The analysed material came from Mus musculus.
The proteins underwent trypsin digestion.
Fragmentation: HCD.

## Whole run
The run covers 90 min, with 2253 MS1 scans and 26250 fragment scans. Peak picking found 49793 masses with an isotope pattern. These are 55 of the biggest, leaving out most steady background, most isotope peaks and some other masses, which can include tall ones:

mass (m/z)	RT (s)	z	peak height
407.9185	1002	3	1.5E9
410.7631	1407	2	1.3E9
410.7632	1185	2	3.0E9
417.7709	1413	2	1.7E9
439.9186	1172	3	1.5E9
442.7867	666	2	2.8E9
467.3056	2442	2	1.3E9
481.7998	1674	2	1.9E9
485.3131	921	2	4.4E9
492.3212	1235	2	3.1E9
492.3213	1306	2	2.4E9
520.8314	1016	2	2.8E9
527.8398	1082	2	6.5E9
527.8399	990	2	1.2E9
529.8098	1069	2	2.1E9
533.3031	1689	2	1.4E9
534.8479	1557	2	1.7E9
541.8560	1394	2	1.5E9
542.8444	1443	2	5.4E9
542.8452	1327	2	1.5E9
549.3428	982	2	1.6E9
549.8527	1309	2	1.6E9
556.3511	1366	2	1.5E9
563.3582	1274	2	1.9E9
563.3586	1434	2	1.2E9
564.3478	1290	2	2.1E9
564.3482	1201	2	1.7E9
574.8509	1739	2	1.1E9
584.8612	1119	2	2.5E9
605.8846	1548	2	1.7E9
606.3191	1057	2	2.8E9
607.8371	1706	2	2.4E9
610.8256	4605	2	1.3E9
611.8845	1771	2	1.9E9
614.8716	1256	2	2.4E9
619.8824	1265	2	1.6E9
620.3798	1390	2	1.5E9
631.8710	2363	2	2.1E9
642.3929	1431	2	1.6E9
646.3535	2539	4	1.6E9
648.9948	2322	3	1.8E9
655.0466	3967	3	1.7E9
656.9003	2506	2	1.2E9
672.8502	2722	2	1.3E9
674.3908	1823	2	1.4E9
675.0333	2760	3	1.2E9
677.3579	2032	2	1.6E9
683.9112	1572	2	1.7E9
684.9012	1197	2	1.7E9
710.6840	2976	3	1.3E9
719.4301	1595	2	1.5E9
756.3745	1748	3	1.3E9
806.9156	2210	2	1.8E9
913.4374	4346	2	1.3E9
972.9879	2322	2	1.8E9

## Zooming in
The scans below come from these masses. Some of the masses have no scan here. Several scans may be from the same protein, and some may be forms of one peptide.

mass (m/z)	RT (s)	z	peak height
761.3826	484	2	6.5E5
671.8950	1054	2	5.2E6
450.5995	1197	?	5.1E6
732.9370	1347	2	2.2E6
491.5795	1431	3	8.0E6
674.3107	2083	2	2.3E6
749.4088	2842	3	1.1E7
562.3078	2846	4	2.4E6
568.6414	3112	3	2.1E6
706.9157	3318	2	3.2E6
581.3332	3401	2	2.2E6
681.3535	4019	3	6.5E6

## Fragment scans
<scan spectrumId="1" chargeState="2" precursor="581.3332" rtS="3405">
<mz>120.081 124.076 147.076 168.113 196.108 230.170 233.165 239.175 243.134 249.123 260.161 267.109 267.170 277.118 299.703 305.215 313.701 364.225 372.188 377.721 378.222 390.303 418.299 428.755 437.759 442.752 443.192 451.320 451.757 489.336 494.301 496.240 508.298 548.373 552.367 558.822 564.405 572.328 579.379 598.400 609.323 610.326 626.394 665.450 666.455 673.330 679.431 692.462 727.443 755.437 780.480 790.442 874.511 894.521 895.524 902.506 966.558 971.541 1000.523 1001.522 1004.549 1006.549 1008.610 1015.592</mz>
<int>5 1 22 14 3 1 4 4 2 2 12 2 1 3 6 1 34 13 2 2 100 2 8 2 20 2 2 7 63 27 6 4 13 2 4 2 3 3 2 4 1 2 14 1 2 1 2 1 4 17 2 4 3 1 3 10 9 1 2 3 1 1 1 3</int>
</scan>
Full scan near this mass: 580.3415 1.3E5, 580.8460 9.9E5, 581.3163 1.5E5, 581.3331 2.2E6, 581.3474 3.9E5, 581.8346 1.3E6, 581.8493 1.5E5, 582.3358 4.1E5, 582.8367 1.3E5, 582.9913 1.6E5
Peak assignments: 147.076 y1 +Q; 260.161 y2 +L; 673.330 y5 +HEF; 418.299 b1 +[TMTpro]-L; 489.336 b2 +A; 626.394 b3 +H; 755.437 b4 +E; 378.222 b4 2+; 902.506 b5 +F; 451.757 b5 2+; 1015.592 b6 +L; 508.298 b6 2+; 243.134 y2-NH3; 442.752 b5-H2O 2+; 390.303 a1; 598.400 a3; 727.443 a4; 874.511 a5; 572.328 precursor-H2O 2+; 249.123 internal EF-CO; 267.109 internal HE; 277.118 internal EF; 120.081 imm F; 305.215 intact tag
Suggested sequence: [TMTpro]-LAHEFLQ
Match probability: 98%
Source protein: Inositol 1,4,5-trisphosphate-gated calcium channel ITPR1 (Itpr1, P11881)

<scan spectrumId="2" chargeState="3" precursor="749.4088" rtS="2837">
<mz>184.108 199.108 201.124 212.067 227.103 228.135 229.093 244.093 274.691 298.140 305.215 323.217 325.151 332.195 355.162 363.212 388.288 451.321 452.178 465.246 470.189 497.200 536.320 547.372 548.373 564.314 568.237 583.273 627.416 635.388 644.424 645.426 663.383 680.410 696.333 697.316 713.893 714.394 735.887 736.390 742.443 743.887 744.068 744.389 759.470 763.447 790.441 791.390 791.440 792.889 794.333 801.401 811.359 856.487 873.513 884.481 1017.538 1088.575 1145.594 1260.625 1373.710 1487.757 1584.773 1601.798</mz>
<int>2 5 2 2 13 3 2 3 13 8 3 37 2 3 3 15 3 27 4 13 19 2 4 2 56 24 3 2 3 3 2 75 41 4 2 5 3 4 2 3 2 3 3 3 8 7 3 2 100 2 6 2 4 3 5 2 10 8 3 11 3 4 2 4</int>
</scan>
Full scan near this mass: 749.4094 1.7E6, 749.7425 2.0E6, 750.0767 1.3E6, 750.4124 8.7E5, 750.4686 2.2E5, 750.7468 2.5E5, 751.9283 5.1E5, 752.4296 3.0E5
Peak assignments: 451.321 y1 +K[TMTpro]; 548.373 y2 +P; 274.691 y2 2+; 645.426 y3 +P; 323.217 y3 2+; 759.470 y4 +N; 873.513 y5 +N; 465.246 b1 +[TMTpro]-C[Carbamidomethyl]; 564.314 b2 +V; 663.383 b3 +V; 791.440 b4 +Q; 1017.538 b6 +PE; 1088.575 b7 +A; 1145.594 b8 +G; 1260.625 b9 +D; 1373.710 b10 +L; 1487.757 b11 +N; 1601.798 b12 +N; 627.416 y3-H2O; 742.443 y4-NH3; 856.487 y5-NH3; 1584.773 b12-NH3; 536.320 a2; 635.388 a3; 763.447 a4; 199.108 internal PE-CO; 227.103 internal PE; 228.135 internal VQ; 229.093 internal NN; 244.093 internal AGD; 298.140 internal PEA; 355.162 internal QPE; 470.189 internal PEAGD; 583.273 internal PEAGDL; 305.215 intact tag
Suggested sequence: [TMTpro]-C[Carbamidomethyl]VVQPEAGDLNNPPK[TMTpro]
Match probability: 99%
Source protein: Inositol 1,4,5-trisphosphate-gated calcium channel ITPR1 (Itpr1, P11881)

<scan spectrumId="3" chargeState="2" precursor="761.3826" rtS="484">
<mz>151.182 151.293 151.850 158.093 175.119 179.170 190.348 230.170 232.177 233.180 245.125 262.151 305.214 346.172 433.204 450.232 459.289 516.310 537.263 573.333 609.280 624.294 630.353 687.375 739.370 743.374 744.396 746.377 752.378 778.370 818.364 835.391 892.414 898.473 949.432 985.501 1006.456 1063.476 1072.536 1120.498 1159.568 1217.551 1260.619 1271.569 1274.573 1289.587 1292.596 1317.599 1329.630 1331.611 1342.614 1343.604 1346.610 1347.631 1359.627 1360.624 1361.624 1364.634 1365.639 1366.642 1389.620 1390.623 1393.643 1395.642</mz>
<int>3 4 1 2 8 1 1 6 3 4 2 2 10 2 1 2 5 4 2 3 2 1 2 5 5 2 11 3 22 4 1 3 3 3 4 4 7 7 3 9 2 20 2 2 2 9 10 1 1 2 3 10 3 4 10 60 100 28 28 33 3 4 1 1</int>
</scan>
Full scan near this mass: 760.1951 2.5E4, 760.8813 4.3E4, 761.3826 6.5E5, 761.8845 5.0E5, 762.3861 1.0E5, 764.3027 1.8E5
Peak assignments: 175.119 y1 +R; 262.151 y2 +S; 450.232 y4 +ST; 537.263 y5 +S; 624.294 y6 +S; 778.370 y8 +PG; 835.391 y9 +G; 892.414 y10 +G; 949.432 y11 +G; 1006.456 y12 +G; 1063.476 y13 +G; 1120.498 y14 +G; 459.289 b2 +[TMTpro]-PG; 516.310 b3 +G; 573.333 b4 +G; 630.353 b5 +G; 687.375 b6 +G; 744.396 b7 +G; 898.473 b9 +PG; 985.501 b10 +S; 1072.536 b11 +S; 1159.568 b12 +S; 1260.619 b13 +T; 158.093 y1-NH3; 245.125 y2-NH3; 346.172 y3-NH3; 433.204 y4-NH3; 818.364 y9-NH3; 1329.630 b14-H2O; 752.378 precursor-H2O 2+; 305.214 intact tag
Suggested sequence: [TMTpro]-PGGGGGGPGSSSTSR
Match probability: 99%
Source protein: Inositol 1,4,5-trisphosphate-gated calcium channel ITPR1 (Itpr1, P11881)

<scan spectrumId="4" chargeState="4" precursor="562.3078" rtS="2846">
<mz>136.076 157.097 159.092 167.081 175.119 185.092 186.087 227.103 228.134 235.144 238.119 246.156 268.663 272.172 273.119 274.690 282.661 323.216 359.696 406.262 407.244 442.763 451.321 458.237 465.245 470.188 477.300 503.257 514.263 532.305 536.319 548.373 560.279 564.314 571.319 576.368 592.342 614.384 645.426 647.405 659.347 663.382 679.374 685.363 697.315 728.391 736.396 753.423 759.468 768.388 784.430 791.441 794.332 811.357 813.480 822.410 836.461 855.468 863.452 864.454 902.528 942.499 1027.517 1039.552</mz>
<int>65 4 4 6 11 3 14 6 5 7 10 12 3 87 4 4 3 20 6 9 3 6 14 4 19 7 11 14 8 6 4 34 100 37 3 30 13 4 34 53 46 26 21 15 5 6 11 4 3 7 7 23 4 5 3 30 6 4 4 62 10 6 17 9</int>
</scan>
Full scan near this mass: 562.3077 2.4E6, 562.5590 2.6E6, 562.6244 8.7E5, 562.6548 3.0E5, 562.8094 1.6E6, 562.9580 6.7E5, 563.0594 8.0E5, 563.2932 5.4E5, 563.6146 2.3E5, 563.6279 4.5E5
The same neutral mass as scan 2, in a different charge state and at about the same time. Shared peaks include that scan's b3, b4, y1, y2, y2 2+, y3, y3 2+ and y4.
Peak assignments: 451.321 y1 +K[TMTpro]; 548.373 y2 +P; 274.690 y2 2+; 645.426 y3 +P; 323.216 y3 2+; 759.468 y4 +N; 728.391 y11 2+; 465.245 b1 +[TMTpro]-C[Carbamidomethyl]; 564.314 b2 +V; 663.382 b3 +V; 791.441 b4 +Q; 536.319 a2; 470.188 internal PEAGD
Suggested sequence: [TMTpro]-C[Carbamidomethyl]VVQPEAGDLNNPPK[TMTpro]
Match probability: 99%
Source protein: Inositol 1,4,5-trisphosphate-gated calcium channel ITPR1 (Itpr1, P11881)

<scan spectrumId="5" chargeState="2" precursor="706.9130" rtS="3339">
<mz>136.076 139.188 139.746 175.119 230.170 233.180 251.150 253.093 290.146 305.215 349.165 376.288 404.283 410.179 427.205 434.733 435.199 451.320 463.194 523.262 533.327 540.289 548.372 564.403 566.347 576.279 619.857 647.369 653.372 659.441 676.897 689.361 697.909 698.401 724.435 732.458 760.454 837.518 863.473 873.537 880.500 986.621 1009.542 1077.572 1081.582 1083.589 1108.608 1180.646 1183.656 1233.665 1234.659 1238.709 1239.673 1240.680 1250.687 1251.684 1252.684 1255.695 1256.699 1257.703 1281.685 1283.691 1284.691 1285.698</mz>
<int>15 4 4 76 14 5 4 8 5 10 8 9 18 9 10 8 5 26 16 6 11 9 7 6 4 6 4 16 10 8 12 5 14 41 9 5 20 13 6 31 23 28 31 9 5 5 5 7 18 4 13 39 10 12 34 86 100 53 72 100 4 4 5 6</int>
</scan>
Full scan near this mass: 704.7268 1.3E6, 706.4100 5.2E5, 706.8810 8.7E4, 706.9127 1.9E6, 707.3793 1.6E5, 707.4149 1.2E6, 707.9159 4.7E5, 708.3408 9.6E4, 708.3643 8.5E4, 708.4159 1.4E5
Peak assignments: 175.119 y1 +R; 290.146 y2 +D; 427.205 y3 +H; 540.289 y4 +L; 653.372 y5 +L; 880.500 y7 +NI; 1009.542 y8 +E; 404.283 b1 +[TMTpro]-V; 533.327 b2 +E; 647.369 b3 +N; 760.454 b4 +I; 873.537 b5 +L; 986.621 b6 +L; 1238.709 b8 +HD; 619.857 b8 2+; 410.179 y3-NH3; 523.262 y4-NH3; 863.473 y7-NH3; 376.288 a1; 732.458 a4; 697.909 precursor-H2O 2+; 698.401 precursor-NH3 2+; 305.215 intact tag
Suggested sequence: [TMTpro]-VENILLHDR
Match probability: 99%
Source protein: AP2-associated protein kinase 1 (Aak1, Q3UHJ0)

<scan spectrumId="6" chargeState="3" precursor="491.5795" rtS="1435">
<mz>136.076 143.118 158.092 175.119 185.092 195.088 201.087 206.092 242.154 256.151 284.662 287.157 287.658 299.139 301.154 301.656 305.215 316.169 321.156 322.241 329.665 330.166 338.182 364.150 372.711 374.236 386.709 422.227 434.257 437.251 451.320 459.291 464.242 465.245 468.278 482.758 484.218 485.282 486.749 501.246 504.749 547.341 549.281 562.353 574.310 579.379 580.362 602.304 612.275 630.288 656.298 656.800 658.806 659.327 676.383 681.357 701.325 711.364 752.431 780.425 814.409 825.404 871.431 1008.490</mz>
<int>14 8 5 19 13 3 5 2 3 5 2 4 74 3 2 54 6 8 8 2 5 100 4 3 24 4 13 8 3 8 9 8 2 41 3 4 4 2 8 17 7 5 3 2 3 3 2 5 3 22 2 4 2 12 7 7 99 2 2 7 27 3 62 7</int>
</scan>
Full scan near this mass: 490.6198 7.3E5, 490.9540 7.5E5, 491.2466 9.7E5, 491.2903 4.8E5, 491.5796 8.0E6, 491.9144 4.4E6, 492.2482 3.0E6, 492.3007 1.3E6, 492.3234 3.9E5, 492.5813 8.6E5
Peak assignments: 175.119 y1 +R; 338.182 y2 +Y; 501.246 y3 +Y; 630.288 y4 +E; 701.325 y5 +A; 814.409 y6 +I; 871.431 y7 +G; 1008.490 y8 +H; 504.749 y8 2+; 465.245 b1 +[TMTpro]-C[Carbamidomethyl]; 602.304 b2 +H; 301.656 b2 2+; 659.327 b3 +G; 330.166 b3 2+; 386.709 b4 2+ +I; 422.227 b5 2+ +A; 486.749 b6 2+ +E; 158.092 y1-NH3; 321.156 y2-NH3; 484.218 y3-NH3; 612.275 y4-H2O; 437.251 a1; 574.310 a2; 195.088 internal HG; 201.087 internal AE; 364.150 internal AEY; 136.076 imm Y; 305.215 intact tag
Suggested sequence: [TMTpro]-C[Carbamidomethyl]HGIAEYYR
Match probability: 99%
Source protein: Mitochondrial nicotinamide adenine dinucleotide transporter SLC25A51 (Slc25a51, Q5HZI9)

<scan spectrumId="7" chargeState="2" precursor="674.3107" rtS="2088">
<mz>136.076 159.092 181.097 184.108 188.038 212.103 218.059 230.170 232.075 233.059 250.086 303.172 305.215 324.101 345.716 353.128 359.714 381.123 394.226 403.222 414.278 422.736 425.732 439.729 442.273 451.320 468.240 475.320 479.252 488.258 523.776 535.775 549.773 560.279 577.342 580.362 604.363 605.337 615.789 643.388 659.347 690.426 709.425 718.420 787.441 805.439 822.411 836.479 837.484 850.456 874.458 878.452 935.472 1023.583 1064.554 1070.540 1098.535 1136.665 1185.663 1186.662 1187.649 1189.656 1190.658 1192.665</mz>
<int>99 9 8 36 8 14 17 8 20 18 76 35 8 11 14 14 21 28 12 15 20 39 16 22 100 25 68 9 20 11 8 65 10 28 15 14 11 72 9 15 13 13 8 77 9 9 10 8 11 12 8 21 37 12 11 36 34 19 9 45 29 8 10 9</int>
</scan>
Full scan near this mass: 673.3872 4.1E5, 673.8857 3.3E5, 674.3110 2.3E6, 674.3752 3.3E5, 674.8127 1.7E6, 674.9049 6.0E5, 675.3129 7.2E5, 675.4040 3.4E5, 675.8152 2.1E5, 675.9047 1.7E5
Peak assignments: 250.086 y2 +C[Carbamidomethyl]A; 442.273 b1 +[TMTpro]-H; 605.337 b2 +Y; 718.420 b3 +L; 878.452 b4 +C[Carbamidomethyl]; 439.729 b4 2+; 935.472 b5 +G; 468.240 b5 2+; 1098.535 b6 +Y; 549.773 b6 2+; 232.075 y2-H2O; 414.278 a1; 577.342 a2; 690.426 a3; 850.456 a4; 1070.540 a6; 218.059 internal C[Carbamidomethyl]G; 324.101 internal YC[Carbamidomethyl]; 381.123 internal C[Carbamidomethyl]GY; 136.076 imm Y; 305.215 intact tag
Suggested sequence: [TMTpro]-HYLC[Carbamidomethyl]GYC[Carbamidomethyl]A
Match probability: 98%
Source protein: Mitochondrial nicotinamide adenine dinucleotide transporter SLC25A51 (Slc25a51, Q5HZI9)

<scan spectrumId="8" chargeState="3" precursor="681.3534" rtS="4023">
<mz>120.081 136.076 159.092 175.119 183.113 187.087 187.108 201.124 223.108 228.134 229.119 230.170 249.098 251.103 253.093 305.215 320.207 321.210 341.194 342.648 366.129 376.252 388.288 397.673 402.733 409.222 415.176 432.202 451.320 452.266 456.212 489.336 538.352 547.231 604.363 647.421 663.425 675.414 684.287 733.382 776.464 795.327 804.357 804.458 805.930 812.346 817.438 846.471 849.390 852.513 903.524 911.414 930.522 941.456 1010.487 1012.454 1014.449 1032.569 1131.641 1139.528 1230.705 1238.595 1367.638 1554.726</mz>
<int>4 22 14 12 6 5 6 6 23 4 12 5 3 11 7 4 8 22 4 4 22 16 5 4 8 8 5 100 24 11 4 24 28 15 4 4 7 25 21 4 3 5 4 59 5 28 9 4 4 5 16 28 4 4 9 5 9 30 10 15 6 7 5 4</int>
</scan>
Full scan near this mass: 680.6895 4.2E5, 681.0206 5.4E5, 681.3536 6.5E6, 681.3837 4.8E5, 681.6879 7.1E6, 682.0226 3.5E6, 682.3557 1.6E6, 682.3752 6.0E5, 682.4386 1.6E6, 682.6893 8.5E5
Peak assignments: 175.119 y1 +R; 432.202 y3 +PC[Carbamidomethyl]; 547.231 y4 +D; 684.287 y5 +H; 342.648 y5 2+; 812.346 y6 +Q; 911.414 y7 +V; 456.212 y7 2+; 1010.487 y8 +V; 1139.528 y9 +E; 1238.595 y10 +V; 1367.638 y11 +E; 376.252 b1 +[TMTpro]-A; 489.336 b2 +L; 675.414 b3 +W; 804.458 b4 +E; 903.524 b5 +V; 1032.569 b6 +E; 1131.641 b7 +V; 1230.705 b8 +V; 805.930 b11 2+ +QHD; 415.176 y3-NH3; 795.327 y6-NH3; 397.673 y6-H2O 2+; 647.421 a3; 776.464 a4; 201.124 internal EV-CO; 228.134 internal VQ; 229.119 internal EV; 253.093 internal HD; 159.092 imm W; 305.215 intact tag
Suggested sequence: [TMTpro]-ALWEVEVVQHDPC[Carbamidomethyl]R
Match probability: 99%
Source protein: Inositol 1,4,5-trisphosphate-gated calcium channel ITPR1 (Itpr1, P11881)

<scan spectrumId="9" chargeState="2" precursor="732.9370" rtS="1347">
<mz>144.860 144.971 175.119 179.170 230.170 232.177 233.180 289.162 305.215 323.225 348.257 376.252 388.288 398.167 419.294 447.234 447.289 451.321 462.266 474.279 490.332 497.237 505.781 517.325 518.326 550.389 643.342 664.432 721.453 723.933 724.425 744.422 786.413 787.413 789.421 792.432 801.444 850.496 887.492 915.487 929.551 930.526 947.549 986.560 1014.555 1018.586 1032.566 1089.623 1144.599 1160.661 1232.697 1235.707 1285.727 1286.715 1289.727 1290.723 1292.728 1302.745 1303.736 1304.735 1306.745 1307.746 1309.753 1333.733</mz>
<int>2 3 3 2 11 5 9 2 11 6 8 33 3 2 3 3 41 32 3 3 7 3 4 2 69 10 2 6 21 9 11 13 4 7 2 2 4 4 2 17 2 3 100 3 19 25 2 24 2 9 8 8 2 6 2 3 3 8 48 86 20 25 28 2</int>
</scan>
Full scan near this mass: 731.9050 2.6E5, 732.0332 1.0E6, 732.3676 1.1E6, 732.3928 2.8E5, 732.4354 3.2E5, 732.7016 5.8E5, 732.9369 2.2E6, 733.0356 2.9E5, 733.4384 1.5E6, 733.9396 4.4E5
Peak assignments: 451.321 y1 +K[TMTpro]; 550.389 y2 +V; 664.432 y3 +N; 721.453 y4 +G; 850.496 y5 +E; 947.549 y6 +P; 474.279 y6 2+; 1018.586 y7 +A; 1089.623 y8 +A; 376.252 b1 +[TMTpro]-A; 447.289 b2 +A; 518.326 b3 +A; 744.422 b5 +PE; 801.444 b6 +G; 915.487 b7 +N; 1014.555 b8 +V; 930.526 y6-NH3; 348.257 a1; 419.294 a2; 490.332 a3; 887.492 a7; 986.560 a8; 723.933 precursor-H2O 2+; 724.425 precursor-NH3 2+; 398.167 internal PEGN; 497.237 internal PEGNV; 305.215 intact tag
Suggested sequence: [TMTpro]-AAAPEGNVK[TMTpro]
Match probability: 99%
Source protein: Inositol 1,4,5-trisphosphate-gated calcium channel ITPR1 (Itpr1, P11881)

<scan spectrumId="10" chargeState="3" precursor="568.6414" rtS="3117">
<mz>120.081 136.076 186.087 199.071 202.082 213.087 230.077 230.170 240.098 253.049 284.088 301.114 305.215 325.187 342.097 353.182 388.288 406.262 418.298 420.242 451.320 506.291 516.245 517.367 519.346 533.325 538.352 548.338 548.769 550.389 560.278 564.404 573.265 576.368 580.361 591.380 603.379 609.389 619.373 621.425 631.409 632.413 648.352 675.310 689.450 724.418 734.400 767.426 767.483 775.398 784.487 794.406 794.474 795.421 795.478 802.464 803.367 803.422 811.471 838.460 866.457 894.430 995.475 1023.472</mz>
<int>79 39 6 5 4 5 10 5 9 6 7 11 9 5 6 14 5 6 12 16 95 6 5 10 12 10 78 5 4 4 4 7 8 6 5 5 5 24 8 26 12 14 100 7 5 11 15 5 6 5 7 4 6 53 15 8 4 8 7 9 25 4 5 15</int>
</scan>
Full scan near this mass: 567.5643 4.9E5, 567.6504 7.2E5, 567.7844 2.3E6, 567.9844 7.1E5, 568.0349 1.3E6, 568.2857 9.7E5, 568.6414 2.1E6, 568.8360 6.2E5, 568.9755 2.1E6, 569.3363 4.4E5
Peak assignments: 451.320 y1 +K[TMTpro]; 538.352 y2 +S; 609.389 y3 +A; 724.418 y4 +D; 838.460 y5 +N; 420.242 b1 +[TMTpro]-D; 533.325 b2 +L; 648.352 b3 +D; 795.421 b4 +F; 866.457 b5 +A; 591.380 y3-H2O; 767.426 a4; 186.087 internal AN; 202.082 internal ND-CO; 230.077 internal ND; 301.114 internal AND; 120.081 imm F; 305.215 intact tag
Suggested sequence: [TMTpro]-DLDFANDASK[TMTpro]
Match probability: 99%
Source protein: Inositol 1,4,5-trisphosphate-gated calcium channel ITPR1 (Itpr1, P11881)

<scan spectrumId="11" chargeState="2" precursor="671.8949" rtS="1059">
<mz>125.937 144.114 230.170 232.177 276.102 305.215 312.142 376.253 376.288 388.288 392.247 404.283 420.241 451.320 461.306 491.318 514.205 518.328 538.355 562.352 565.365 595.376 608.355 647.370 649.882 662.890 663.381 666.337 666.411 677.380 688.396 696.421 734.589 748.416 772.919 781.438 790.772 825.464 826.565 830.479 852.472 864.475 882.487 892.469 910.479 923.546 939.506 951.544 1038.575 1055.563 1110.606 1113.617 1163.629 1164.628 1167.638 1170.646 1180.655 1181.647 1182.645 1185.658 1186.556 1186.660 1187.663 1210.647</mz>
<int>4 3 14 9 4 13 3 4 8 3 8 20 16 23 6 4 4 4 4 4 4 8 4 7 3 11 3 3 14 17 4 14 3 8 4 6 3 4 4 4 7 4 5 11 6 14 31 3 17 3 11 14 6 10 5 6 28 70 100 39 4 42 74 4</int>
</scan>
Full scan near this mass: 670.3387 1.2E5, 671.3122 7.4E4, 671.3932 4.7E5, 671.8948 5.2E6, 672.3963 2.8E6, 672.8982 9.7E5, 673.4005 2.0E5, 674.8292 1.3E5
Peak assignments: 451.320 y1 +K[TMTpro]; 538.355 y2 +S; 595.376 y3 +G; 696.421 y4 +T; 825.464 y5 +E; 882.487 y6 +G; 939.506 y7 +G; 404.283 b1 +[TMTpro]-V; 461.306 b2 +G; 518.328 b3 +G; 647.370 b4 +E; 748.416 b5 +T; 892.469 b7 +GS; 864.475 y6-H2O; 376.288 a1; 662.890 precursor-H2O 2+; 663.381 precursor-NH3 2+; 305.215 intact tag
Suggested sequence: [TMTpro]-VGGETGSK[TMTpro]
Match probability: 99%
Source protein: Peptidyl-glycine alpha-amidating monooxygenase (Pam, P97467)

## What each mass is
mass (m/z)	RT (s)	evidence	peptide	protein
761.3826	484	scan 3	[TMTpro]-PGGGGGGPGSSSTSR	Itpr1
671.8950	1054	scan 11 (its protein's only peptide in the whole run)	[TMTpro]-VGGETGSK[TMTpro]	Pam (rests on one peptide)
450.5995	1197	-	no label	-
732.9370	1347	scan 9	[TMTpro]-AAAPEGNVK[TMTpro]	Itpr1
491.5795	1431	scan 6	[TMTpro]-C[Carbamidomethyl]HGIAEYYR	Slc25a51
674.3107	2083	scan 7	[TMTpro]-HYLC[Carbamidomethyl]GYC[Carbamidomethyl]A	Slc25a51
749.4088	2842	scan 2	[TMTpro]-C[Carbamidomethyl]VVQPEAGDLNNPPK[TMTpro]	Itpr1
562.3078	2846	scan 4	[TMTpro]-C[Carbamidomethyl]VVQPEAGDLNNPPK[TMTpro]	Itpr1
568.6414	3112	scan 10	[TMTpro]-DLDFANDASK[TMTpro]	Itpr1
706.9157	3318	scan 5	[TMTpro]-VENILLHDR	Aak1
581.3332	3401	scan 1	[TMTpro]-LAHEFLQ	Itpr1
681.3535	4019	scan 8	[TMTpro]-ALWEVEVVQHDPC[Carbamidomethyl]R	Itpr1

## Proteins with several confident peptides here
- Scans 1, 2, 3, 4, 8, 9 and 10: 6 peptides of Inositol 1,4,5-trisphosphate-gated calcium channel ITPR1 (Itpr1, P11881). These scans cover residues 37-51, 280-293, 442-451, 948-956, 1236-1242 and 1772-1786 of its 2749 residues.
- Scans 6 and 7: 2 peptides of Mitochondrial nicotinamide adenine dinucleotide transporter SLC25A51 (Slc25a51, Q5HZI9). These scans cover residues 33-40 and 167-175 of its 298 residues.